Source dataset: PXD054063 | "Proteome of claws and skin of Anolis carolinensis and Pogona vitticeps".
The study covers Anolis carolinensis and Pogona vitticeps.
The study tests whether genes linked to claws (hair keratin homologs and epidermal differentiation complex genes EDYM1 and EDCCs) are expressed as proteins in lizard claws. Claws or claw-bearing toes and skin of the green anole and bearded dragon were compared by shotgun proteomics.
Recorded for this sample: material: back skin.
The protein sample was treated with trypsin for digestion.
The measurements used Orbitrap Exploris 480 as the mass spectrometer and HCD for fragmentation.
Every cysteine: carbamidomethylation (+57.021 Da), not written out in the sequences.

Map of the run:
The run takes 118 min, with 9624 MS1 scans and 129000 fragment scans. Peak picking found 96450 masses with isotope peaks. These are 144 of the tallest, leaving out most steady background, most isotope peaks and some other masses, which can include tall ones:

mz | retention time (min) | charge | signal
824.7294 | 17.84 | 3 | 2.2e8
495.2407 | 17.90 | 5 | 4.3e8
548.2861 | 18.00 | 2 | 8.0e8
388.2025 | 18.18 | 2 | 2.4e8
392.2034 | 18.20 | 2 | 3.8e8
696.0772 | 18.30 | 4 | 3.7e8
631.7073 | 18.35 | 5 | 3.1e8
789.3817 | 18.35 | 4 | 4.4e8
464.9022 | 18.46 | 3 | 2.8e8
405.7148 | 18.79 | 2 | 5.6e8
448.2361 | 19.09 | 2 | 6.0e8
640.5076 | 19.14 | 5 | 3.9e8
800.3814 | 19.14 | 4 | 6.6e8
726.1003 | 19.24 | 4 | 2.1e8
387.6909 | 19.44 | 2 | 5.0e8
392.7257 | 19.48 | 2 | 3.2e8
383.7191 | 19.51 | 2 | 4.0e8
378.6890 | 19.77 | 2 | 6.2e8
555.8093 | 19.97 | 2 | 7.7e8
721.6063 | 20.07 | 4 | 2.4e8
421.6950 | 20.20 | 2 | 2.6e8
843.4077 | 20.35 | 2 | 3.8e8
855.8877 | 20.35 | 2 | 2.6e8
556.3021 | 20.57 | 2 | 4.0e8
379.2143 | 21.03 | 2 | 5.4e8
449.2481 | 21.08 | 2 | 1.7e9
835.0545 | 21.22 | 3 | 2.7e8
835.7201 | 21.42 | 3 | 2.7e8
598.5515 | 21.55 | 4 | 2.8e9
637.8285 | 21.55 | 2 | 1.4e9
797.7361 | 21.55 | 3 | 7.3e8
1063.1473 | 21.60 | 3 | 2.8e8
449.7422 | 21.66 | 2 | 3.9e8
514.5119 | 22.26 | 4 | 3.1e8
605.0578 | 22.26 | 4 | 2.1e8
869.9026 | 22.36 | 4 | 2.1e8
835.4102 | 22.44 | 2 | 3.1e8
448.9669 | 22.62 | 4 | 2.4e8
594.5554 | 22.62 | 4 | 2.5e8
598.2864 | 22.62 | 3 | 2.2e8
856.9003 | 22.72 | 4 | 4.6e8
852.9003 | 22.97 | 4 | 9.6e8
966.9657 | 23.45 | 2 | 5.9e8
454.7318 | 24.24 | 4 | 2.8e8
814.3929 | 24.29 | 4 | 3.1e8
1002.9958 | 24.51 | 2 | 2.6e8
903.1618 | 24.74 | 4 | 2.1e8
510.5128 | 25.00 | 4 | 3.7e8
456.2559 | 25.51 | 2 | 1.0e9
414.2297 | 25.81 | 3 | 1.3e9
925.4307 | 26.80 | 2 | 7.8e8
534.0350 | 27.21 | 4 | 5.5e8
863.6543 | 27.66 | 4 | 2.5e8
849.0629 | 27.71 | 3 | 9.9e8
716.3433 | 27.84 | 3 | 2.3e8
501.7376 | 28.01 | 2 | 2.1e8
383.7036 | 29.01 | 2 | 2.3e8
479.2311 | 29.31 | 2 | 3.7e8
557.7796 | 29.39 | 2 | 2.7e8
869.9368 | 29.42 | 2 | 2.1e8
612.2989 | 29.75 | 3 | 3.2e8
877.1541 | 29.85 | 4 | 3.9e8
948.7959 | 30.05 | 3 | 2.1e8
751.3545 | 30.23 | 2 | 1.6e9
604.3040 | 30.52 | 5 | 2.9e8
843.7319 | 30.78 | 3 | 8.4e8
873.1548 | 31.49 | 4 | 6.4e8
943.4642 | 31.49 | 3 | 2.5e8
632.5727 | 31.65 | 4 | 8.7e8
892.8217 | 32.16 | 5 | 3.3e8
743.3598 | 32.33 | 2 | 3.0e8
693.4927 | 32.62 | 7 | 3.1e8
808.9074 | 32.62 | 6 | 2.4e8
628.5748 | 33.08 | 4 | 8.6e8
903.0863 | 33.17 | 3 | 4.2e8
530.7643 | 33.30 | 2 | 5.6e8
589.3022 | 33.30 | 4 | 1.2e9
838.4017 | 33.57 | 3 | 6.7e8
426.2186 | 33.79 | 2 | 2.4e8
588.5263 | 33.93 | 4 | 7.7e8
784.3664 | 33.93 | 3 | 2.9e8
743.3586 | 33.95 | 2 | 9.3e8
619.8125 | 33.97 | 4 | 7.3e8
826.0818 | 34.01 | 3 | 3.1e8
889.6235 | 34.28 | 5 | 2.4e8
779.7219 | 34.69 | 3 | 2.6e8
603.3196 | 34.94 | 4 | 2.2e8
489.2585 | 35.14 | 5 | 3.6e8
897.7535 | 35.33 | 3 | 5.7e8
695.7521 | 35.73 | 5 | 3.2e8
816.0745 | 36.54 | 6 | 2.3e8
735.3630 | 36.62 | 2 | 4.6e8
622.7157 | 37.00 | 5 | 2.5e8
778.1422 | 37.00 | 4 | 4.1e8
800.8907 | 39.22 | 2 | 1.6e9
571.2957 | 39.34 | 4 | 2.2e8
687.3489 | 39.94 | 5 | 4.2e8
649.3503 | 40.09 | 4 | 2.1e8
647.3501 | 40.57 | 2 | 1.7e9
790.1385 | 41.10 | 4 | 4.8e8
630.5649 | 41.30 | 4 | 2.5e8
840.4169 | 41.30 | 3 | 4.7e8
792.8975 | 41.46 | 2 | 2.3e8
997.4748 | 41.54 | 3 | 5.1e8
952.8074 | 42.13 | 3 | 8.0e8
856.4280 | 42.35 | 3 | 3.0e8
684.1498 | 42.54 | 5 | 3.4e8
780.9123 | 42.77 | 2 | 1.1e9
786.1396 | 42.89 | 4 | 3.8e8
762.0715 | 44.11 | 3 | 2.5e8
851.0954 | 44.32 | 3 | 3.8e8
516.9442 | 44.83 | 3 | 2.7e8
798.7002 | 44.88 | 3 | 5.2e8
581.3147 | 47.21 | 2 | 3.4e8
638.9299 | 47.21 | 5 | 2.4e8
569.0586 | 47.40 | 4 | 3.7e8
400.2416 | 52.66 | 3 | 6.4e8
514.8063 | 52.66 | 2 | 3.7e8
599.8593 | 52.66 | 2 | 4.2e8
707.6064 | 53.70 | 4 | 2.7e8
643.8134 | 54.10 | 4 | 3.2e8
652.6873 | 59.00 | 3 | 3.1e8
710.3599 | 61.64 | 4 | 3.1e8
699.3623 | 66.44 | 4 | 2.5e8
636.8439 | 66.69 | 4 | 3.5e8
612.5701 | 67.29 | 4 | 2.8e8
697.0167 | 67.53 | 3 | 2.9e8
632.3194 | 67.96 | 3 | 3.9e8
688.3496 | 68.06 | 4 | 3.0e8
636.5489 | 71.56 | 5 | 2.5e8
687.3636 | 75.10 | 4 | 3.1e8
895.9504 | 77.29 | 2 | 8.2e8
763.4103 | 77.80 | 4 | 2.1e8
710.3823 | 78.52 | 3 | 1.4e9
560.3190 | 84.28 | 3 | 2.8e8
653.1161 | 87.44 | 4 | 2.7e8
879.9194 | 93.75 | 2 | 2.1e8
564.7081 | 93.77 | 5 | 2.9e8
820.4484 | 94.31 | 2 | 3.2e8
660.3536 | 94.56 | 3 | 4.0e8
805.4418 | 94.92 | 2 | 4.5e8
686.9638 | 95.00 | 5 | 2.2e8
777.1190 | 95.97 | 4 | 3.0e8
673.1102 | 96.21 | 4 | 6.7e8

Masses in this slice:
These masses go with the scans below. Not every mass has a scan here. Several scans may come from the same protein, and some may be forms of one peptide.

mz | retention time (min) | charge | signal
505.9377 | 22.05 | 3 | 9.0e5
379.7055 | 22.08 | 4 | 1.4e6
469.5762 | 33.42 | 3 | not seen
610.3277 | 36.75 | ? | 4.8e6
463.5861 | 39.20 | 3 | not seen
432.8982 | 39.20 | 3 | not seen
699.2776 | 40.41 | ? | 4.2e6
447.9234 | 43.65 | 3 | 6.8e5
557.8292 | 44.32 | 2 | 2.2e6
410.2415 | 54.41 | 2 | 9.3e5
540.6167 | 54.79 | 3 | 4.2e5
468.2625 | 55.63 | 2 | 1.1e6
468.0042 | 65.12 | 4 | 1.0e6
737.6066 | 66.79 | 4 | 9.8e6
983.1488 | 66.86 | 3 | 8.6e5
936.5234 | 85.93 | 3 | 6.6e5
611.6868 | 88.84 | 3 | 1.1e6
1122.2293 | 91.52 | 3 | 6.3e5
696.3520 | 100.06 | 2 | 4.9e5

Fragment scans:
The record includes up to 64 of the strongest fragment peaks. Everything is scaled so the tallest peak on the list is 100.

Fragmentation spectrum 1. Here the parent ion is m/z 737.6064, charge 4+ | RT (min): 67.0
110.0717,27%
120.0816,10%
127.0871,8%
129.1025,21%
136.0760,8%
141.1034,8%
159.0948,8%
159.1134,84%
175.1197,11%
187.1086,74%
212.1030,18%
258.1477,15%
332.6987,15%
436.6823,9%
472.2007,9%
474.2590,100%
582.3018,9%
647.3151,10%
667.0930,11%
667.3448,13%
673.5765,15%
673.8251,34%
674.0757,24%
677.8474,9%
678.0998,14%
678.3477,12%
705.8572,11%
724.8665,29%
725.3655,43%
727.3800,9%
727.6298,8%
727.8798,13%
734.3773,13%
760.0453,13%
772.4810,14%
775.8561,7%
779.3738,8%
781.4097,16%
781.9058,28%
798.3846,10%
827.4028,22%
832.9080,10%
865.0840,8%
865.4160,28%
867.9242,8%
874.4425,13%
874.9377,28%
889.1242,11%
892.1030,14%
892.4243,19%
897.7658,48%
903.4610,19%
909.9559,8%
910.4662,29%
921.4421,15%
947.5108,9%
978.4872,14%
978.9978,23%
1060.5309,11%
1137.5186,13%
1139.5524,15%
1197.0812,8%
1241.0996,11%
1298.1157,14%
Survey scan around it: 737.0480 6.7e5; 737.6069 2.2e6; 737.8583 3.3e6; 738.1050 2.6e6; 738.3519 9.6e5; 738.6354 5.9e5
Potential peptides:
- SVAPNSDGTYHAWLGVETDPADRGLYR (confidence 0.90)
Protein: Uncharacterized protein isoform X1 (LOC110070514, A0ABM5FCY9)
Peak identities:
110.0717,27% Imm-H
120.0816,10% unassigned
127.0871,8% unassigned
129.1025,21% unassigned
136.0760,8% Imm-Y
141.1034,8% unassigned
159.0948,8% Imm-W
159.1134,84% a2
175.1197,11% y1
187.1086,74% b2
212.1030,18% unassigned
258.1477,15% b3
332.6987,15% y5^2
436.6823,9% unassigned
472.2007,9% unassigned
474.2590,100% y8^2
582.3018,9% y10^2
647.3151,10% unassigned
667.0930,11% unassigned
667.3448,13% unassigned
673.5765,15% unassigned
673.8251,34% unassigned
674.0757,24% unassigned
677.8474,9% unassigned
678.0998,14% unassigned
678.3477,12% unassigned
705.8572,11% unassigned
724.8665,29% y13^2
725.3655,43% y13^2 13C
727.3800,9% unassigned
727.6298,8% unassigned
727.8798,13% unassigned
734.3773,13% unassigned
760.0453,13% unassigned
772.4810,14% unassigned
775.8561,7% unassigned
779.3738,8% unassigned
781.4097,16% y14^2
781.9058,28% y14^2 13C
798.3846,10% unassigned
827.4028,22% unassigned
832.9080,10% unassigned
865.0840,8% y23^3
865.4160,28% unassigned
867.9242,8% unassigned
874.4425,13% y15^2
874.9377,28% unassigned
889.1242,11% unassigned
892.1030,14% unassigned
892.4243,19% unassigned
897.7658,48% unassigned
903.4610,19% unassigned
909.9559,8% y16^2
910.4662,29% unassigned
921.4421,15% unassigned
947.5108,9% y8
978.4872,14% y17^2
978.9978,23% unassigned
1060.5309,11% unassigned
1137.5186,13% unassigned
1139.5524,15% unassigned
1197.0812,8% unassigned
1241.0996,11% unassigned
1298.1157,14% unassigned

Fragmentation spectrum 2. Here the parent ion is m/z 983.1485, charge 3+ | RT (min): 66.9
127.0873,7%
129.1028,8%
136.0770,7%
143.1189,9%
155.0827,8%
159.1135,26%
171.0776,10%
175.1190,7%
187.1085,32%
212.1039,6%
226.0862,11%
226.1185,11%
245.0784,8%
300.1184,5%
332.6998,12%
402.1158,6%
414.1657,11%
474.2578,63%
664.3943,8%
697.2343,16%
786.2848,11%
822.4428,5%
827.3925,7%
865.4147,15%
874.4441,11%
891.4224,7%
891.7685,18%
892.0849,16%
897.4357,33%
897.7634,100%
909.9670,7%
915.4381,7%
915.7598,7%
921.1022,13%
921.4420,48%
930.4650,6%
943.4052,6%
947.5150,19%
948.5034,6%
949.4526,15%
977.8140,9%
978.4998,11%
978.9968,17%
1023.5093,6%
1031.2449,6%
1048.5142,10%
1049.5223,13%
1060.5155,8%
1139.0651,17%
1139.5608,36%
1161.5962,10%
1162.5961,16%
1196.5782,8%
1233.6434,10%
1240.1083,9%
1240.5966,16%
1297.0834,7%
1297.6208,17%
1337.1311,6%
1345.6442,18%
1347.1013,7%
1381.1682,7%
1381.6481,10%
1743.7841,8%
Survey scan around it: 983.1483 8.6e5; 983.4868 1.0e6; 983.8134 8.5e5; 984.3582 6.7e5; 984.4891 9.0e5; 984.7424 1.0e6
The same neutral mass as scan 1, at another charge and at about the same time. Shared peaks include that scan's b2, y1, y5^2, y8, y8^2, y15^2, y16^2 and y17^2.
Potential peptides:
- SVAPNSDGTYHAWLGVETDPADRGLYR (confidence 0.90)
Protein: Uncharacterized protein isoform X1 (LOC110070514, A0ABM5FCY9)
Peak identities:
127.0873,7% unassigned
129.1028,8% unassigned
136.0770,7% Imm-Y
143.1189,9% unassigned
155.0827,8% unassigned
159.1135,26% a2
171.0776,10% unassigned
175.1190,7% y1
187.1085,32% b2
212.1039,6% unassigned
226.0862,11% unassigned
226.1185,11% unassigned
245.0784,8% unassigned
300.1184,5% unassigned
332.6998,12% y5^2
402.1158,6% unassigned
414.1657,11% internal PNSD
474.2578,63% y8^2
664.3943,8% y5
697.2343,16% unassigned
786.2848,11% unassigned
822.4428,5% unassigned
827.3925,7% unassigned
865.4147,15% unassigned
874.4441,11% y15^2
891.4224,7% unassigned
891.7685,18% unassigned
892.0849,16% unassigned
897.4357,33% y24^3
897.7634,100% y24^3 13C
909.9670,7% y16^2
915.4381,7% unassigned
915.7598,7% unassigned
921.1022,13% unassigned
921.4420,48% unassigned
930.4650,6% unassigned
943.4052,6% unassigned
947.5150,19% y8
948.5034,6% unassigned
949.4526,15% unassigned
977.8140,9% unassigned
978.4998,11% y17^2
978.9968,17% y17^2 13C
1023.5093,6% unassigned
1031.2449,6% unassigned
1048.5142,10% unassigned
1049.5223,13% unassigned
1060.5155,8% unassigned
1139.0651,17% y20^2
1139.5608,36% y20^2 13C
1161.5962,10% unassigned
1162.5961,16% unassigned
1196.5782,8% y21^2
1233.6434,10% unassigned
1240.1083,9% y22^2
1240.5966,16% unassigned
1297.0834,7% unassigned
1297.6208,17% unassigned
1337.1311,6% y24-NH3^2
1345.6442,18% y24^2
1347.1013,7% unassigned
1381.1682,7% y25^2
1381.6481,10% unassigned
1743.7841,8% unassigned

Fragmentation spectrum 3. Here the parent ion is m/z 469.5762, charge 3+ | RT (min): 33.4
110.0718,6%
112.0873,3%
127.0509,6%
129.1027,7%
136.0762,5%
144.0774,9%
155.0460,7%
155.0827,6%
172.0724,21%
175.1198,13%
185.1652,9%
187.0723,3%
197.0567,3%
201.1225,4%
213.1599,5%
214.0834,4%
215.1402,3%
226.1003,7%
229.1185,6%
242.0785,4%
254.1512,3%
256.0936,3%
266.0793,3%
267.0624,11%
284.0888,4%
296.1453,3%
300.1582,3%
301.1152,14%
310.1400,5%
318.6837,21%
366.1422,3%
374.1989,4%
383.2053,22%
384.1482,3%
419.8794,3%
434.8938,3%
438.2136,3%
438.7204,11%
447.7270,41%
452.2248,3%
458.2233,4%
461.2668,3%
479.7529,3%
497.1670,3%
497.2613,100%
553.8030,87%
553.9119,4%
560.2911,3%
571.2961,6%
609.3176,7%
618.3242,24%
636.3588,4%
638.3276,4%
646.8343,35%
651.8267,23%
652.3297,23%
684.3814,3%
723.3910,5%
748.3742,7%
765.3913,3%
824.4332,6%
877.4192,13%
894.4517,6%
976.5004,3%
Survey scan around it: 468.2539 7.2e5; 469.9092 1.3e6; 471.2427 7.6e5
Potential peptides:
- NGEIVEEGTFRR (confidence 0.99)
Protein: Uncharacterized protein isoform X1 (LOC110070514, A0ABM5FCY9)
Peak identities:
110.0718,6% unassigned
112.0873,3% Imm-R-NH3
127.0509,6% unassigned
129.1027,7% unassigned
136.0762,5% unassigned
144.0774,9% a2
155.0460,7% b2-NH3
155.0827,6% unassigned
172.0724,21% b2
175.1198,13% y1
185.1652,9% internal IV-CO
187.0723,3% internal GE
197.0567,3% unassigned
201.1225,4% internal VE-CO
213.1599,5% internal IV
214.0834,4% unassigned
215.1402,3% unassigned
226.1003,7% unassigned
229.1185,6% internal VE
242.0785,4% unassigned
254.1512,3% unassigned
256.0936,3% unassigned
266.0793,3% unassigned
267.0624,11% unassigned
284.0888,4% b3-NH3
296.1453,3% unassigned
300.1582,3% internal GEI
301.1152,14% b3
310.1400,5% unassigned
318.6837,21% y5^2
366.1422,3% unassigned
374.1989,4% y6-H2O^2
383.2053,22% y6^2
384.1482,3% unassigned
419.8794,3% unassigned
434.8938,3% unassigned
438.2136,3% unassigned
438.7204,11% y7-H2O^2
447.7270,41% y7^2
452.2248,3% unassigned
458.2233,4% unassigned
461.2668,3% y3-NH3
479.7529,3% unassigned
497.1670,3% unassigned
497.2613,100% y8^2
553.8030,87% y9^2
553.9119,4% unassigned
560.2911,3% unassigned
571.2961,6% unassigned
609.3176,7% y10-H2O^2
618.3242,24% y10^2
636.3588,4% y5
638.3276,4% y11-NH3^2
646.8343,35% y11^2
651.8267,23% unassigned
652.3297,23% unassigned
684.3814,3% unassigned
723.3910,5% unassigned
748.3742,7% y6-NH3
765.3913,3% unassigned
824.4332,6% unassigned
877.4192,13% y7-NH3
894.4517,6% y7
976.5004,3% unassigned

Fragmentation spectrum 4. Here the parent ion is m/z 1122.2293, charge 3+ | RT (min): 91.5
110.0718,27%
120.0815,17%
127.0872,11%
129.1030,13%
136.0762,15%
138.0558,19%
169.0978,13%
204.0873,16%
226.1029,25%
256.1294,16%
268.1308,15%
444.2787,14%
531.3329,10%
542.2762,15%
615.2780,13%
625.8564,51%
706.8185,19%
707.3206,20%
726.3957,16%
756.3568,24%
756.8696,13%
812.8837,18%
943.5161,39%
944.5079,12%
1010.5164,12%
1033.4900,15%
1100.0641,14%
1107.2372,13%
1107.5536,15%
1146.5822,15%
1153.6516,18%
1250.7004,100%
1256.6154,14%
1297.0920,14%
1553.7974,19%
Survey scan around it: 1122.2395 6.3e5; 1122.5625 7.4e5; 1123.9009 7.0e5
Potential peptides:
- APSPFDSPQGYQHVIWSSEPPLPEVSSPSLK with an M+1 precursor (confidence 0.90)
Protein: Protein POF1B (POF1B, A0A6J0SJC7)
Peak identities:
110.0718,27% Imm-H
120.0815,17% Imm-F
127.0872,11% unassigned
129.1030,13% y1-H2O
136.0762,15% Imm-Y
138.0558,19% unassigned
169.0978,13% b2
204.0873,16% unassigned
226.1029,25% unassigned
256.1294,16% b3
268.1308,15% unassigned
444.2787,14% y4
531.3329,10% unassigned
542.2762,15% unassigned
615.2780,13% b6
625.8564,51% y12^2
706.8185,19% b13^2
707.3206,20% b13^2 13C
726.3957,16% unassigned
756.3568,24% b14^2
756.8696,13% unassigned
812.8837,18% b15^2
943.5161,39% y9
944.5079,12% unassigned
1010.5164,12% unassigned
1033.4900,15% unassigned
1100.0641,14% y20-H2O^2
1107.2372,13% unassigned
1107.5536,15% unassigned
1146.5822,15% unassigned
1153.6516,18% y11
1250.7004,100% y12
1256.6154,14% unassigned
1297.0920,14% unassigned
1553.7974,19% y15

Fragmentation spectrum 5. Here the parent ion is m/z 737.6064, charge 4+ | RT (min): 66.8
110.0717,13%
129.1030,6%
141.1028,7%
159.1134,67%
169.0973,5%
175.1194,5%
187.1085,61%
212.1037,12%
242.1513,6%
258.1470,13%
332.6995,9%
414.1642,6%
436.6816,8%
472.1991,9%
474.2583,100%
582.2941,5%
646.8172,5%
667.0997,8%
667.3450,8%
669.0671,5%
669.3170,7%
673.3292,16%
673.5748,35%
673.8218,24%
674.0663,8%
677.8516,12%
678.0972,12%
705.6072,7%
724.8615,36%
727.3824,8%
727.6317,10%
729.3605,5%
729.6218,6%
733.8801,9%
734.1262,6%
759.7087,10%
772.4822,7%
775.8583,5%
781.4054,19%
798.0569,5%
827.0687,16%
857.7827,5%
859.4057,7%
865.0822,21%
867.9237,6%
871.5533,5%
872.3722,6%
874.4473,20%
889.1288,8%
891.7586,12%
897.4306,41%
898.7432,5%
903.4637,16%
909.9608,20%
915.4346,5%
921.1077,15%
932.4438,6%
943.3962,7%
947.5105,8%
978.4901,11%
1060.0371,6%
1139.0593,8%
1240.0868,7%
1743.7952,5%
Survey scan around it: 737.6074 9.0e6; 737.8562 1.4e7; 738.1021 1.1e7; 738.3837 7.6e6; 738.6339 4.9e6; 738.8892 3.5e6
The same precursor as scan 1 and at about the same time. The peaks in common include scan 1's y8^2, y10^2, y13^2, y14^2, y15^2, y16^2, y17^2 and y23^3.
Potential peptides:
- SVAPNSDGTYHAWLGVETDPADRGLYR (confidence 0.99)
Protein: Uncharacterized protein isoform X1 (LOC110070514, A0ABM5FCY9)
Peak identities:
110.0717,13% Imm-H
129.1030,6% unassigned
141.1028,7% unassigned
159.1134,67% a2
169.0973,5% b2-H2O
175.1194,5% y1
187.1085,61% b2
212.1037,12% internal PN
242.1513,6% unassigned
258.1470,13% b3
332.6995,9% y5^2
414.1642,6% internal PNSD
436.6816,8% unassigned
472.1991,9% unassigned
474.2583,100% y8^2
582.2941,5% y10^2
646.8172,5% y11^2
667.0997,8% unassigned
667.3450,8% unassigned
669.0671,5% unassigned
669.3170,7% unassigned
673.3292,16% unassigned
673.5748,35% unassigned
673.8218,24% unassigned
674.0663,8% unassigned
677.8516,12% unassigned
678.0972,12% unassigned
705.6072,7% unassigned
724.8615,36% y13^2
727.3824,8% unassigned
727.6317,10% unassigned
729.3605,5% unassigned
729.6218,6% unassigned
733.8801,9% unassigned
734.1262,6% unassigned
759.7087,10% y20^3
772.4822,7% unassigned
775.8583,5% unassigned
781.4054,19% y14^2
798.0569,5% y21^3
827.0687,16% y22^3
857.7827,5% unassigned
859.4057,7% unassigned
865.0822,21% y23^3
867.9237,6% unassigned
871.5533,5% unassigned
872.3722,6% unassigned
874.4473,20% y15^2
889.1288,8% unassigned
891.7586,12% unassigned
897.4306,41% y24^3
898.7432,5% unassigned
903.4637,16% unassigned
909.9608,20% y16^2
915.4346,5% unassigned
921.1077,15% y25^3
932.4438,6% unassigned
943.3962,7% unassigned
947.5105,8% y8
978.4901,11% y17^2
1060.0371,6% y18^2
1139.0593,8% y20^2
1240.0868,7% y22^2
1743.7952,5% unassigned

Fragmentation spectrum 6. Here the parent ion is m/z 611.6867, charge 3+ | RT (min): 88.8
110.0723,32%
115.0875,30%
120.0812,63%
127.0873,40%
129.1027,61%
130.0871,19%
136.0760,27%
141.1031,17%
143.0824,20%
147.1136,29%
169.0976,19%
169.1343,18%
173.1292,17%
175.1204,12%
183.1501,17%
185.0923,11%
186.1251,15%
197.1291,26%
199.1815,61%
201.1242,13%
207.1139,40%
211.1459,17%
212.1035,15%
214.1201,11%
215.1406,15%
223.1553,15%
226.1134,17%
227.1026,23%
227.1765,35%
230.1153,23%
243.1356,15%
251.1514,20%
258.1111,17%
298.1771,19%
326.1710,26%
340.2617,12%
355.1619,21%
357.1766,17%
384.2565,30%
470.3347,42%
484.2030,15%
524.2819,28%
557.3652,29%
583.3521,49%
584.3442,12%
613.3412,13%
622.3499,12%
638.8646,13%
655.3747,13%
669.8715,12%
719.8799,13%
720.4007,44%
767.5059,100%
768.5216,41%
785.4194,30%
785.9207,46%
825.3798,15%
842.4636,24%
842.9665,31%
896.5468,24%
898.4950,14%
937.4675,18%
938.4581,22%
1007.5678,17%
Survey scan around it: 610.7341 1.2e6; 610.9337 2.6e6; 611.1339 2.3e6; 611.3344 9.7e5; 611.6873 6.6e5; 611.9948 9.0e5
Potential peptides:
- IILENPEQEPLSPLLK (confidence 0.99)
Protein: Protein POF1B (POF1B, A0A6J0SJC7)
Peak identities:
110.0723,32% unassigned
115.0875,30% unassigned
120.0812,63% unassigned
127.0873,40% unassigned
129.1027,61% y1-H2O
130.0871,19% y1-NH3
136.0760,27% unassigned
141.1031,17% unassigned
143.0824,20% unassigned
147.1136,29% y1
169.0976,19% unassigned
169.1343,18% unassigned
173.1292,17% unassigned
175.1204,12% unassigned
183.1501,17% unassigned
185.0923,11% unassigned
186.1251,15% unassigned
197.1291,26% unassigned
199.1815,61% a2
201.1242,13% unassigned
207.1139,40% unassigned
211.1459,17% unassigned
212.1035,15% unassigned
214.1201,11% unassigned
215.1406,15% unassigned
223.1553,15% unassigned
226.1134,17% unassigned
227.1026,23% unassigned
227.1765,35% b2
230.1153,23% unassigned
243.1356,15% unassigned
251.1514,20% unassigned
258.1111,17% unassigned
298.1771,19% internal PLS
326.1710,26% unassigned
340.2617,12% b3
355.1619,21% internal PEQ
357.1766,17% internal LEN
384.2565,30% y7^2
470.3347,42% y4
484.2030,15% internal PEQE
524.2819,28% unassigned
557.3652,29% y5
583.3521,49% b5
584.3442,12% unassigned
613.3412,13% unassigned
622.3499,12% unassigned
638.8646,13% unassigned
655.3747,13% unassigned
669.8715,12% unassigned
719.8799,13% unassigned
720.4007,44% unassigned
767.5059,100% y7
768.5216,41% unassigned
785.4194,30% unassigned
785.9207,46% unassigned
825.3798,15% unassigned
842.4636,24% unassigned
842.9665,31% unassigned
896.5468,24% y8
898.4950,14% unassigned
937.4675,18% unassigned
938.4581,22% unassigned
1007.5678,17% y9-NH3

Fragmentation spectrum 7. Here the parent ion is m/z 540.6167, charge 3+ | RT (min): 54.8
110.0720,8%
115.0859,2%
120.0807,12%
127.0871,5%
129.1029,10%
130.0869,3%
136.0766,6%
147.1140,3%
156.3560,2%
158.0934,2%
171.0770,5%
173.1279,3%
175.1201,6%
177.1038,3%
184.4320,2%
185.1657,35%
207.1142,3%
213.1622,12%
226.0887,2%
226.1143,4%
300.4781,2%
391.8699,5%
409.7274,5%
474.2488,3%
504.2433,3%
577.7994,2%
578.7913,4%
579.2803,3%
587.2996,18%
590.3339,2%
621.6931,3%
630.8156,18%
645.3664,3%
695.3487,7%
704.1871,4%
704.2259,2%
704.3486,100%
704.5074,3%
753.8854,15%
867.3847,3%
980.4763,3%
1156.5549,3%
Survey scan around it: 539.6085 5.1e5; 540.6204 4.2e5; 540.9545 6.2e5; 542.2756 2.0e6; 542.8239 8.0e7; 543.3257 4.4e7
Potential peptides:
- IVFSPEEAREISSR (confidence 0.90)
Protein: Succinate--CoA ligase [ADP-forming] subunit beta, mitochondrial (SUCLA2, A0A6J0VG28)
Peak identities:
110.0720,8% unassigned
115.0859,2% unassigned
120.0807,12% Imm-F
127.0871,5% unassigned
129.1029,10% unassigned
130.0869,3% unassigned
136.0766,6% unassigned
147.1140,3% unassigned
156.3560,2% unassigned
158.0934,2% y1-NH3
171.0770,5% unassigned
173.1279,3% unassigned
175.1201,6% y1
177.1038,3% unassigned
184.4320,2% unassigned
185.1657,35% a2
207.1142,3% unassigned
213.1622,12% b2
226.0887,2% unassigned
226.1143,4% unassigned
300.4781,2% unassigned
391.8699,5% unassigned
409.7274,5% y7^2
474.2488,3% y8^2
504.2433,3% unassigned
577.7994,2% unassigned
578.7913,4% y10-NH3^2
579.2803,3% unassigned
587.2996,18% y10^2
590.3339,2% unassigned
621.6931,3% unassigned
630.8156,18% y11^2
645.3664,3% unassigned
695.3487,7% y12-H2O^2
704.1871,4% unassigned
704.2259,2% unassigned
704.3486,100% y12^2
704.5074,3% unassigned
753.8854,15% y13^2
867.3847,3% unassigned
980.4763,3% unassigned
1156.5549,3% y10-NH3

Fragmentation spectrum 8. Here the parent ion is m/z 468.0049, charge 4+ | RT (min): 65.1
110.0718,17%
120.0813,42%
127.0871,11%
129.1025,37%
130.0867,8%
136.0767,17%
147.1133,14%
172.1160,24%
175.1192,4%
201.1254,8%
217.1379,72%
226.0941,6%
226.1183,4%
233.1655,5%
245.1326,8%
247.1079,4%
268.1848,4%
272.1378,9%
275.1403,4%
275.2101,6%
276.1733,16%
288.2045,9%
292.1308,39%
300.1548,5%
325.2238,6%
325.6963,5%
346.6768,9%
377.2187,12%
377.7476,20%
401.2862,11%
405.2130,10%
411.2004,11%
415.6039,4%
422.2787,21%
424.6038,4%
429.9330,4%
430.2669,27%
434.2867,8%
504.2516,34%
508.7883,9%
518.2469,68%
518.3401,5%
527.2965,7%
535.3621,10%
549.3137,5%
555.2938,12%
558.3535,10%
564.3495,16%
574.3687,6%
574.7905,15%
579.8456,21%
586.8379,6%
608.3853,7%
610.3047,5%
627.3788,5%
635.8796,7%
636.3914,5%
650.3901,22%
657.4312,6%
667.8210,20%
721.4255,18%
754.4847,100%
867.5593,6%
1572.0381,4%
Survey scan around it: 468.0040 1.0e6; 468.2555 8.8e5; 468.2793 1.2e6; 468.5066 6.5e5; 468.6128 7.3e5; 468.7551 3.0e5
Potential peptides:
- RDPSVHEDVLADIFKK (confidence 0.99)
Protein: peptidylprolyl isomerase (FKBP7, A0A6J0UGF1)
Peak identities:
110.0718,17% Imm-H
120.0813,42% Imm-F
127.0871,11% unassigned
129.1025,37% y1-H2O
130.0867,8% y1-NH3
136.0767,17% unassigned
147.1133,14% y1
172.1160,24% unassigned
175.1192,4% unassigned
201.1254,8% unassigned
217.1379,72% unassigned
226.0941,6% unassigned
226.1183,4% unassigned
233.1655,5% unassigned
245.1326,8% unassigned
247.1079,4% unassigned
268.1848,4% y4^2
272.1378,9% b2
275.1403,4% unassigned
275.2101,6% y2
276.1733,16% unassigned
288.2045,9% unassigned
292.1308,39% unassigned
300.1548,5% internal LAD
325.2238,6% unassigned
325.6963,5% y5^2
346.6768,9% b6^2
377.2187,12% unassigned
377.7476,20% unassigned
401.2862,11% unassigned
405.2130,10% unassigned
411.2004,11% b7^2
415.6039,4% unassigned
422.2787,21% y3
424.6038,4% unassigned
429.9330,4% unassigned
430.2669,27% unassigned
434.2867,8% unassigned
504.2516,34% unassigned
508.7883,9% unassigned
518.2469,68% b9^2
518.3401,5% y4-NH3
527.2965,7% a5
535.3621,10% y4
549.3137,5% unassigned
555.2938,12% b5
558.3535,10% unassigned
564.3495,16% unassigned
574.3687,6% unassigned
574.7905,15% b10^2
579.8456,21% unassigned
586.8379,6% unassigned
608.3853,7% unassigned
610.3047,5% b11^2
627.3788,5% unassigned
635.8796,7% unassigned
636.3914,5% unassigned
650.3901,22% y5
657.4312,6% unassigned
667.8210,20% b12^2
721.4255,18% y6
754.4847,100% unassigned
867.5593,6% unassigned
1572.0381,4% unassigned

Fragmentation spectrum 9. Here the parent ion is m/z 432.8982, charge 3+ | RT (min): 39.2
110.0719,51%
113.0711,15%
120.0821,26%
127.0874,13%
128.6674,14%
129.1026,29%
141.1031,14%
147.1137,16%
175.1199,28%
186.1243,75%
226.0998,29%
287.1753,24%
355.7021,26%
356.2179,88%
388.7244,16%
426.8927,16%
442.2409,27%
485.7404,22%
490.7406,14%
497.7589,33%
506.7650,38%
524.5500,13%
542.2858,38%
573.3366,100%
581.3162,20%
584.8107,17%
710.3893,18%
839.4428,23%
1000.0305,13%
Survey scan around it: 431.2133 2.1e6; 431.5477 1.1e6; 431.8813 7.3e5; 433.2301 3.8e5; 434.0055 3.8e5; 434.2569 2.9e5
Potential peptides:
- NVLMEHPTSLR (confidence 0.99)
Protein: Haptoglobin (LOC110076274, A0A6J0TAE3)
Peak identities:
110.0719,51% Imm-H
113.0711,15% unassigned
120.0821,26% unassigned
127.0874,13% unassigned
128.6674,14% unassigned
129.1026,29% unassigned
141.1031,14% unassigned
147.1137,16% unassigned
175.1199,28% y1
186.1243,75% a2
226.0998,29% unassigned
287.1753,24% y5^2
355.7021,26% y6^2
356.2179,88% unassigned
388.7244,16% unassigned
426.8927,16% precursor-H2O^3
442.2409,27% unassigned
485.7404,22% y8^2
490.7406,14% unassigned
497.7589,33% unassigned
506.7650,38% unassigned
524.5500,13% unassigned
542.2858,38% y9^2
573.3366,100% y5
581.3162,20% unassigned
584.8107,17% unassigned
710.3893,18% y6
839.4428,23% y7
1000.0305,13% unassigned

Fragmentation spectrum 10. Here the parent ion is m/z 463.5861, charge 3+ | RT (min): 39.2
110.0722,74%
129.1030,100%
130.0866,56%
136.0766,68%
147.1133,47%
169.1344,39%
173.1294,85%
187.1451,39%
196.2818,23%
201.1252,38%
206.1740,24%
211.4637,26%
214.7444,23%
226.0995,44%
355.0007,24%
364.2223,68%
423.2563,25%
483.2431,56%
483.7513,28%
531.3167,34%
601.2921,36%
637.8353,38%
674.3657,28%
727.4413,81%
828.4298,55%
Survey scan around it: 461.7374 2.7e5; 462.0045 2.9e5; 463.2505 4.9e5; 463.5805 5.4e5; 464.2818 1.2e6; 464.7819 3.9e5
Potential peptides:
- LSRDEINHYLK with an M+1 precursor (confidence 0.99)
Protein: peptidylprolyl isomerase (FKBP7, A0A6J0UGF1)
Peak identities:
110.0722,74% Imm-H
129.1030,100% y1-H2O
130.0866,56% y1-NH3
136.0766,68% Imm-Y
147.1133,47% y1
169.1344,39% unassigned
173.1294,85% a2
187.1451,39% unassigned
196.2818,23% unassigned
201.1252,38% b2
206.1740,24% unassigned
211.4637,26% unassigned
214.7444,23% unassigned
226.0995,44% unassigned
355.0007,24% unassigned
364.2223,68% unassigned
423.2563,25% y3
483.2431,56% b8^2
483.7513,28% unassigned
531.3167,34% unassigned
601.2921,36% b5
637.8353,38% y10^2
674.3657,28% y5
727.4413,81% unassigned
828.4298,55% b7

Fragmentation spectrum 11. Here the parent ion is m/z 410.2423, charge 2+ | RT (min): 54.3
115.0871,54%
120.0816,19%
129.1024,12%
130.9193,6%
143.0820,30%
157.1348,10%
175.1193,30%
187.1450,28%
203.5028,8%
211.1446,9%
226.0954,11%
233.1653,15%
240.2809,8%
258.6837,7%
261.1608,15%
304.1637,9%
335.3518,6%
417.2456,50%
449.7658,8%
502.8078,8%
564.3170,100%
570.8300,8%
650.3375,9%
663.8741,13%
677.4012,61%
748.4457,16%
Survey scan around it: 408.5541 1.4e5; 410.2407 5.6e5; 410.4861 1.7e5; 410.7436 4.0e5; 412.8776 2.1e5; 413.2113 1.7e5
Potential peptides:
- AALFLER (confidence 0.99)
Protein: Hydroperoxide isomerase ALOXE3-like (LOC140701389, A0ABM5EJC6)
Peak identities:
115.0871,54% a2
120.0816,19% Imm-F
129.1024,12% unassigned
130.9193,6% unassigned
143.0820,30% b2
157.1348,10% unassigned
175.1193,30% y1
187.1450,28% unassigned
203.5028,8% unassigned
211.1446,9% unassigned
226.0954,11% unassigned
233.1653,15% internal LF-CO
240.2809,8% unassigned
258.6837,7% unassigned
261.1608,15% internal LF
304.1637,9% y2
335.3518,6% unassigned
417.2456,50% y3
449.7658,8% unassigned
502.8078,8% unassigned
564.3170,100% y4
570.8300,8% unassigned
650.3375,9% unassigned
663.8741,13% unassigned
677.4012,61% y5
748.4457,16% y6

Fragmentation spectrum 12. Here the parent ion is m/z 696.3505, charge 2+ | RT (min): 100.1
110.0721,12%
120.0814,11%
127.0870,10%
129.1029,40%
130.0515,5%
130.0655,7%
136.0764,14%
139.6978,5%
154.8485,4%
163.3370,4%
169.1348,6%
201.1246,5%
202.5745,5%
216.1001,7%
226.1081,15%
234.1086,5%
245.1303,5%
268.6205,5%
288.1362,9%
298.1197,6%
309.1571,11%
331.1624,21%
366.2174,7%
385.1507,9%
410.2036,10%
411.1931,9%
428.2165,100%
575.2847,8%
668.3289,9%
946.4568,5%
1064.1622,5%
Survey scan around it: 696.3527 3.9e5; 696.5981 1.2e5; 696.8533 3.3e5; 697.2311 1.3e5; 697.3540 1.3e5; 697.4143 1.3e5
Potential peptides:
- EWSLTSIFPPNT (confidence 0.90)
Protein: Uncharacterized protein isoform X1 (LOC110089439, A0A6J0V5J5)
Peak identities:
110.0721,12% unassigned
120.0814,11% Imm-F
127.0870,10% unassigned
129.1029,40% unassigned
130.0515,5% unassigned
130.0655,7% unassigned
136.0764,14% unassigned
139.6978,5% unassigned
154.8485,4% unassigned
163.3370,4% unassigned
169.1348,6% unassigned
201.1246,5% internal SL
202.5745,5% unassigned
216.1001,7% y2-H2O
226.1081,15% unassigned
234.1086,5% y2
245.1303,5% internal FP
268.6205,5% unassigned
288.1362,9% a2
298.1197,6% b2-H2O
309.1571,11% internal PPN
331.1624,21% y3
366.2174,7% unassigned
385.1507,9% b3-H2O
410.2036,10% y4-H2O
411.1931,9% y4-NH3
428.2165,100% y4
575.2847,8% y5
668.3289,9% unassigned
946.4568,5% b8-H2O
1064.1622,5% unassigned

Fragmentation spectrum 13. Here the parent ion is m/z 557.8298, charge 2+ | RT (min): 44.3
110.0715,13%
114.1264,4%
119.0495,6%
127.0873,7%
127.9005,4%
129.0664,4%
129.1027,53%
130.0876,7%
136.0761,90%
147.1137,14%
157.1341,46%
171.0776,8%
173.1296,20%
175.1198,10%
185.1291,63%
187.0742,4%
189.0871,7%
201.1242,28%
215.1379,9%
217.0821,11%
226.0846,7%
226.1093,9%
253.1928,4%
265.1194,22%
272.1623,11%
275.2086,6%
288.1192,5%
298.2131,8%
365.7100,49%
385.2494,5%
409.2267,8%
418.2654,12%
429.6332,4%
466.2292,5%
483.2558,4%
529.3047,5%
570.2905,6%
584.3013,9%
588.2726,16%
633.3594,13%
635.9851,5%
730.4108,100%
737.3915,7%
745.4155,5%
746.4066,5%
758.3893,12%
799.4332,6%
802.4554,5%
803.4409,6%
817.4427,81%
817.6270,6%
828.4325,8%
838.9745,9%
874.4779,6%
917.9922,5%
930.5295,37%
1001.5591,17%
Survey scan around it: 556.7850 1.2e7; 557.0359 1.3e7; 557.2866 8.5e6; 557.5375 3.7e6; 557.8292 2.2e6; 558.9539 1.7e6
Potential peptides:
- LAISPSQGLTK (confidence 0.99)
Protein: Protein POF1B (POF1B, A0A6J0SJC7)
Peak identities:
110.0715,13% unassigned
114.1264,4% unassigned
119.0495,6% unassigned
127.0873,7% unassigned
127.9005,4% unassigned
129.0664,4% unassigned
129.1027,53% y1-H2O
130.0876,7% y1-NH3
136.0761,90% unassigned
147.1137,14% y1
157.1341,46% a2
171.0776,8% unassigned
173.1296,20% internal IS-CO
175.1198,10% unassigned
185.1291,63% b2
187.0742,4% unassigned
189.0871,7% unassigned
201.1242,28% internal IS
215.1379,9% internal LT
217.0821,11% unassigned
226.0846,7% unassigned
226.1093,9% unassigned
253.1928,4% unassigned
265.1194,22% unassigned
272.1623,11% internal AIS
275.2086,6% unassigned
288.1192,5% unassigned
298.2131,8% b3
365.7100,49% y7^2
385.2494,5% b4
409.2267,8% y8^2
418.2654,12% y4
429.6332,4% unassigned
466.2292,5% unassigned
483.2558,4% internal PSQGL
529.3047,5% y5-NH3
570.2905,6% unassigned
584.3013,9% unassigned
588.2726,16% unassigned
633.3594,13% y6
635.9851,5% unassigned
730.4108,100% y7
737.3915,7% b8-NH3
745.4155,5% unassigned
746.4066,5% unassigned
758.3893,12% unassigned
799.4332,6% y8-H2O
802.4554,5% unassigned
803.4409,6% unassigned
817.4427,81% y8
817.6270,6% unassigned
828.4325,8% unassigned
838.9745,9% unassigned
874.4779,6% unassigned
917.9922,5% unassigned
930.5295,37% y9
1001.5591,17% y10

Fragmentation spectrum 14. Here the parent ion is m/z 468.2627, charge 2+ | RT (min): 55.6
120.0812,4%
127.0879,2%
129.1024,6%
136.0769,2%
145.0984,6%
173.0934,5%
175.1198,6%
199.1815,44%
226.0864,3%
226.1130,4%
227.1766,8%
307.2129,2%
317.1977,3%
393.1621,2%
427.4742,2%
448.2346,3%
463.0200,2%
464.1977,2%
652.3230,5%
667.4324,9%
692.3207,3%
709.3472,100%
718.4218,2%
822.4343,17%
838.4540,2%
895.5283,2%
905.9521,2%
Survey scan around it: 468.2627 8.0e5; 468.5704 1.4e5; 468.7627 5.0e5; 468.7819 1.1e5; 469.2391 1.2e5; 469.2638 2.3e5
Potential peptides:
- IIGGFMAAR (confidence 0.99)
Protein: Haptoglobin (LOC110076274, A0A6J0TAE3)
Peak identities:
120.0812,4% Imm-F
127.0879,2% unassigned
129.1024,6% unassigned
136.0769,2% unassigned
145.0984,6% unassigned
173.0934,5% unassigned
175.1198,6% y1
199.1815,44% a2
226.0864,3% unassigned
226.1130,4% unassigned
227.1766,8% b2
307.2129,2% unassigned
317.1977,3% y3
393.1621,2% internal GGFM
427.4742,2% unassigned
448.2346,3% y4
463.0200,2% unassigned
464.1977,2% unassigned
652.3230,5% y6
667.4324,9% unassigned
692.3207,3% y7-NH3
709.3472,100% y7
718.4218,2% unassigned
822.4343,17% y8
838.4540,2% unassigned
895.5283,2% unassigned
905.9521,2% unassigned

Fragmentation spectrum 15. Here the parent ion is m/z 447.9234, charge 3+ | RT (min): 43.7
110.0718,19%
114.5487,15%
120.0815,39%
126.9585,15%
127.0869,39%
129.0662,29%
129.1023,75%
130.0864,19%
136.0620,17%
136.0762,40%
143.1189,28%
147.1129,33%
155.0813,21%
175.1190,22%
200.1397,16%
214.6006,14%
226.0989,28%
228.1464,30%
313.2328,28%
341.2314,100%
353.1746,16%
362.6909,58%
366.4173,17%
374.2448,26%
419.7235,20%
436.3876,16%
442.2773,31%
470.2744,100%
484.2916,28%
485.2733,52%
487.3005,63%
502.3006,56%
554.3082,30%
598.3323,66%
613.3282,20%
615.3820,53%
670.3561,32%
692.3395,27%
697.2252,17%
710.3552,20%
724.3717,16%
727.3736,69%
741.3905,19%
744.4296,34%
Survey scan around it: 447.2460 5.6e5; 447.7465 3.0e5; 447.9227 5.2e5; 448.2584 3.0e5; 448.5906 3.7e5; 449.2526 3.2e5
Potential peptides:
- RALEQEIQNLK (confidence 0.99)
Protein: Protein POF1B (POF1B, A0A6J0SJC7)
Peak identities:
110.0718,19% unassigned
114.5487,15% unassigned
120.0815,39% unassigned
126.9585,15% unassigned
127.0869,39% unassigned
129.0662,29% unassigned
129.1023,75% y1-H2O
130.0864,19% y1-NH3
136.0620,17% unassigned
136.0762,40% unassigned
143.1189,28% unassigned
147.1129,33% y1
155.0813,21% unassigned
175.1190,22% unassigned
200.1397,16% unassigned
214.6006,14% unassigned
226.0989,28% unassigned
228.1464,30% b2
313.2328,28% a3
341.2314,100% b3
353.1746,16% unassigned
362.6909,58% unassigned
366.4173,17% unassigned
374.2448,26% y3
419.7235,20% unassigned
436.3876,16% unassigned
442.2773,31% a4
470.2744,100% b4
484.2916,28% y4-H2O
485.2733,52% y4-NH3
487.3005,63% unassigned
502.3006,56% y4
554.3082,30% unassigned
598.3323,66% b5
613.3282,20% unassigned
615.3820,53% y5
670.3561,32% unassigned
692.3395,27% unassigned
697.2252,17% unassigned
710.3552,20% b6-NH3
724.3717,16% unassigned
727.3736,69% b6
741.3905,19% unassigned
744.4296,34% y6

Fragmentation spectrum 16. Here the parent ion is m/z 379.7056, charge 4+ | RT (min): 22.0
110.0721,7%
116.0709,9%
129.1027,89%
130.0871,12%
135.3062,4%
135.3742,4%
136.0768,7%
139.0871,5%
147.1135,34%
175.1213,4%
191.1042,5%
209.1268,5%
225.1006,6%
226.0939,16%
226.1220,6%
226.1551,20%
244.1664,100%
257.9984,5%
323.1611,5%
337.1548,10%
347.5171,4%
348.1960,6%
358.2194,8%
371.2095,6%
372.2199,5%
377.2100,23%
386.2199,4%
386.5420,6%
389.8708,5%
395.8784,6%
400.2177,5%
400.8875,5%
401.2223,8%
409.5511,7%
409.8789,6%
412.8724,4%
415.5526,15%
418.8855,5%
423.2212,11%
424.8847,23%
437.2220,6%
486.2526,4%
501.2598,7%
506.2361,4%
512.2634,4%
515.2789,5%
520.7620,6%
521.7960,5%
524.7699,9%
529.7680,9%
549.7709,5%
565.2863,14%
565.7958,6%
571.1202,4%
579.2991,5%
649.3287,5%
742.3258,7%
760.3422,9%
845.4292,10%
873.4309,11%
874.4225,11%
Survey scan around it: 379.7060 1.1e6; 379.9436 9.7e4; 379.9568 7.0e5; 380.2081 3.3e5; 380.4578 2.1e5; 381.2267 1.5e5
Potential peptides:
- SHRYESLKGVDPK (confidence 0.99)
Protein: 60S ribosomal protein L29 (RPL29, A0ABM5FKF7)
Peak identities:
110.0721,7% Imm-H
116.0709,9% unassigned
129.1027,89% y1-H2O
130.0871,12% y1-NH3
135.3062,4% unassigned
135.3742,4% unassigned
136.0768,7% Imm-Y
139.0871,5% unassigned
147.1135,34% y1
175.1213,4% unassigned
191.1042,5% b3^2
209.1268,5% unassigned
225.1006,6% b2
226.0939,16% unassigned
226.1220,6% unassigned
226.1551,20% y2-H2O
244.1664,100% y2
257.9984,5% unassigned
323.1611,5% unassigned
337.1548,10% b5^2
347.5171,4% unassigned
348.1960,6% unassigned
358.2194,8% unassigned
371.2095,6% unassigned
372.2199,5% unassigned
377.2100,23% unassigned
386.2199,4% unassigned
386.5420,6% b10^3
389.8708,5% unassigned
395.8784,6% unassigned
400.2177,5% internal KGVD
400.8875,5% unassigned
401.2223,8% unassigned
409.5511,7% unassigned
409.8789,6% unassigned
412.8724,4% unassigned
415.5526,15% unassigned
418.8855,5% unassigned
423.2212,11% unassigned
424.8847,23% b11^3
437.2220,6% b7^2
486.2526,4% unassigned
501.2598,7% b8^2
506.2361,4% unassigned
512.2634,4% unassigned
515.2789,5% y5
520.7620,6% b9-H2O^2
521.7960,5% unassigned
524.7699,9% unassigned
529.7680,9% b9^2
549.7709,5% unassigned
565.2863,14% unassigned
565.7958,6% unassigned
571.1202,4% unassigned
579.2991,5% b10^2
649.3287,5% unassigned
742.3258,7% b6-H2O
760.3422,9% b6
845.4292,10% a7
873.4309,11% b7
874.4225,11% unassigned

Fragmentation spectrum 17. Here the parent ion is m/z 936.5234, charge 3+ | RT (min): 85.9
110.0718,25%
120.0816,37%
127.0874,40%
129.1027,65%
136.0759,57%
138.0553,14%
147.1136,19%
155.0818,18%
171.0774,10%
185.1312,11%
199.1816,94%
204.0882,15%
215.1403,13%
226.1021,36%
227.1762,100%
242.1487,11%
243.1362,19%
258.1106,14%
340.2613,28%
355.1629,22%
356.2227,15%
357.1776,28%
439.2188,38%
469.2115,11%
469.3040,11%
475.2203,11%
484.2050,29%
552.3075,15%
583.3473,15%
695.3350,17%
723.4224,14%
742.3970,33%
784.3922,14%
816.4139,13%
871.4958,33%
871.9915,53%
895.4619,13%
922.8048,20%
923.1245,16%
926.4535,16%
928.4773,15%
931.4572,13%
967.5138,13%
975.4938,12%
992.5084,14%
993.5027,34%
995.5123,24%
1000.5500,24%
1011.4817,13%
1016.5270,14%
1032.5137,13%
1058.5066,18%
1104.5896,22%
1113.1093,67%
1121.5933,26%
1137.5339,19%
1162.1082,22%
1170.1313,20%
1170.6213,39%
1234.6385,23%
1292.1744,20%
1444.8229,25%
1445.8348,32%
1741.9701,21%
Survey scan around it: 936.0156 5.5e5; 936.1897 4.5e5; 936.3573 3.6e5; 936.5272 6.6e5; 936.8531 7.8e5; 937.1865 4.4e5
Relative to scan 6, this peptide measures about 974.51 Da heavier. The peaks in common include scan 6's b2, b3, b5 and y1. Shifted by that mass, divided by the ion's charge: that scan's y4 to 1444.8229 (y13 here), y7^2 to 871.4958 (y16^2 here).
Potential peptides:
- IILENPEQEPLSPLLKGGNNVIYEK (confidence 0.90)
Protein: Protein POF1B (POF1B, A0A6J0SJC7)
Peak identities:
110.0718,25% unassigned
120.0816,37% unassigned
127.0874,40% unassigned
129.1027,65% y1-H2O
136.0759,57% Imm-Y
138.0553,14% unassigned
147.1136,19% y1
155.0818,18% unassigned
171.0774,10% unassigned
185.1312,11% unassigned
199.1816,94% a2
204.0882,15% unassigned
215.1403,13% internal LE-CO
226.1021,36% unassigned
227.1762,100% b2
242.1487,11% unassigned
243.1362,19% internal LE
258.1106,14% internal EQ
340.2613,28% b3
355.1629,22% internal PEQ
356.2227,15% unassigned
357.1776,28% internal LEN
439.2188,38% y3
469.2115,11% unassigned
469.3040,11% b4
475.2203,11% unassigned
484.2050,29% internal PEQE
552.3075,15% y4
583.3473,15% b5
695.3350,17% unassigned
723.4224,14% unassigned
742.3970,33% unassigned
784.3922,14% unassigned
816.4139,13% unassigned
871.4958,33% y16^2
871.9915,53% y16^2 13C
895.4619,13% unassigned
922.8048,20% unassigned
923.1245,16% unassigned
926.4535,16% unassigned
928.4773,15% unassigned
931.4572,13% unassigned
967.5138,13% unassigned
975.4938,12% y9-H2O
992.5084,14% unassigned
993.5027,34% y9
995.5123,24% unassigned
1000.5500,24% unassigned
1011.4817,13% unassigned
1016.5270,14% unassigned
1032.5137,13% unassigned
1058.5066,18% unassigned
1104.5896,22% y10-NH3
1113.1093,67% y20^2
1121.5933,26% y10
1137.5339,19% unassigned
1162.1082,22% unassigned
1170.1313,20% y21^2
1170.6213,39% unassigned
1234.6385,23% y22^2
1292.1744,20% unassigned
1444.8229,25% y13
1445.8348,32% y13 13C
1741.9701,21% y16

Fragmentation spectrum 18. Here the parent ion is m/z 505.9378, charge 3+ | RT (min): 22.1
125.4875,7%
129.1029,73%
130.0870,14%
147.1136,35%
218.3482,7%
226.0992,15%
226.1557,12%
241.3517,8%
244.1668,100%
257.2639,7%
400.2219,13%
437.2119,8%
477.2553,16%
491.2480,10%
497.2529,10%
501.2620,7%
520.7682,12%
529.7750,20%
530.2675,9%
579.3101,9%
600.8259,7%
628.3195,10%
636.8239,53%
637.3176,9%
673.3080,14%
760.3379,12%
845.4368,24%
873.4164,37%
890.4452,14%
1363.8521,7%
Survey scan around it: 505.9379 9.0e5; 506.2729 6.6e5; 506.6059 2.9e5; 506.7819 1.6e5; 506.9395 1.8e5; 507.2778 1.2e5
The same neutral mass as scan 16, at another charge and at about the same time. Recurring here: scan 16's b6, b7^2, b8^2, b9^2, b10^2, y1 and y2.
Potential peptides:
- SHRYESLKGVDPK (confidence 0.99)
Protein: 60S ribosomal protein L29 (RPL29, A0ABM5FKF7)
Peak identities:
125.4875,7% unassigned
129.1029,73% y1-H2O
130.0870,14% y1-NH3
147.1136,35% y1
218.3482,7% unassigned
226.0992,15% unassigned
226.1557,12% y2-H2O
241.3517,8% unassigned
244.1668,100% y2
257.2639,7% unassigned
400.2219,13% internal KGVD
437.2119,8% b7^2
477.2553,16% unassigned
491.2480,10% unassigned
497.2529,10% unassigned
501.2620,7% b8^2
520.7682,12% b9-H2O^2
529.7750,20% b9^2
530.2675,9% unassigned
579.3101,9% b10^2
600.8259,7% unassigned
628.3195,10% unassigned
636.8239,53% b11^2
637.3176,9% unassigned
673.3080,14% b5
760.3379,12% b6
845.4368,24% unassigned
873.4164,37% unassigned
890.4452,14% unassigned
1363.8521,7% unassigned

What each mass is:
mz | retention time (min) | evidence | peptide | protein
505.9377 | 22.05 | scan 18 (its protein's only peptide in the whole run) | SHRYESLKGVDPK | RPL29 (rests on one peptide)
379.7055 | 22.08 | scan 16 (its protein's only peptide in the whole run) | SHRYESLKGVDPK | RPL29 (rests on one peptide)
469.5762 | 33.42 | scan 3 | NGEIVEEGTFRR | Uncharacterized protein isoform X1 (A0ABM5FCY9)
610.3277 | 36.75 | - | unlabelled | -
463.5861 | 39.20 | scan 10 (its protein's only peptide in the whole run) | LSRDEINHYLK with an M+1 precursor | FKBP7 (rests on one peptide)
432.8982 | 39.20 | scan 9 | NVLMEHPTSLR | Haptoglobin (A0A6J0TAE3)
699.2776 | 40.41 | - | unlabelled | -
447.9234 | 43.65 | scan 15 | RALEQEIQNLK | POF1B
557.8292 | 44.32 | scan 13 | LAISPSQGLTK | POF1B
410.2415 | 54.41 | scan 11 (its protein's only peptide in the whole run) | AALFLER | Hydroperoxide isomerase ALOXE3-like (A0ABM5EJC6) (rests on one peptide)
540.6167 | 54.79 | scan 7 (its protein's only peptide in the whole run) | IVFSPEEAREISSR | SUCLA2 (rests on one peptide)
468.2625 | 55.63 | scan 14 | IIGGFMAAR | Haptoglobin (A0A6J0TAE3)
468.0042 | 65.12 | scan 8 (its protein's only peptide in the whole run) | RDPSVHEDVLADIFKK | FKBP7 (rests on one peptide)
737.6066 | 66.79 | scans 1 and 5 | SVAPNSDGTYHAWLGVETDPADRGLYR | Uncharacterized protein isoform X1 (A0ABM5FCY9)
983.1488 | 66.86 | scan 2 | SVAPNSDGTYHAWLGVETDPADRGLYR | Uncharacterized protein isoform X1 (A0ABM5FCY9)
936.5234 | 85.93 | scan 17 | IILENPEQEPLSPLLKGGNNVIYEK | POF1B
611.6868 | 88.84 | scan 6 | IILENPEQEPLSPLLK | POF1B
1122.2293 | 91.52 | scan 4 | APSPFDSPQGYQHVIWSSEPPLPEVSSPSLK with an M+1 precursor | POF1B
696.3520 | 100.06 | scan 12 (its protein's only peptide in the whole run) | EWSLTSIFPPNT | Uncharacterized protein isoform X1 (A0A6J0V5J5) (rests on one peptide)

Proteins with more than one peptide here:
- Scans 1, 2, 3 and 5: 2 peptides of Uncharacterized protein isoform X1 (LOC110070514, A0ABM5FCY9). These scans cover residues 537-575 of its 913 residues.
- Scans 4, 6, 13, 15 and 17: 5 peptides of Protein POF1B (POF1B, A0A6J0SJC7). These scans cover residues 153-183, 195-219, 482-492 and 584-594 of its 640 residues.
- Scans 8 and 10: 2 peptides of peptidylprolyl isomerase (FKBP7, A0A6J0UGF1). These scans cover residues 168-178 and 188-203 of its 225 residues.
- Scans 9 and 14: 2 peptides of Haptoglobin (LOC110076274, A0A6J0TAE3). These scans cover residues 99-107 and 226-236 of its 336 residues.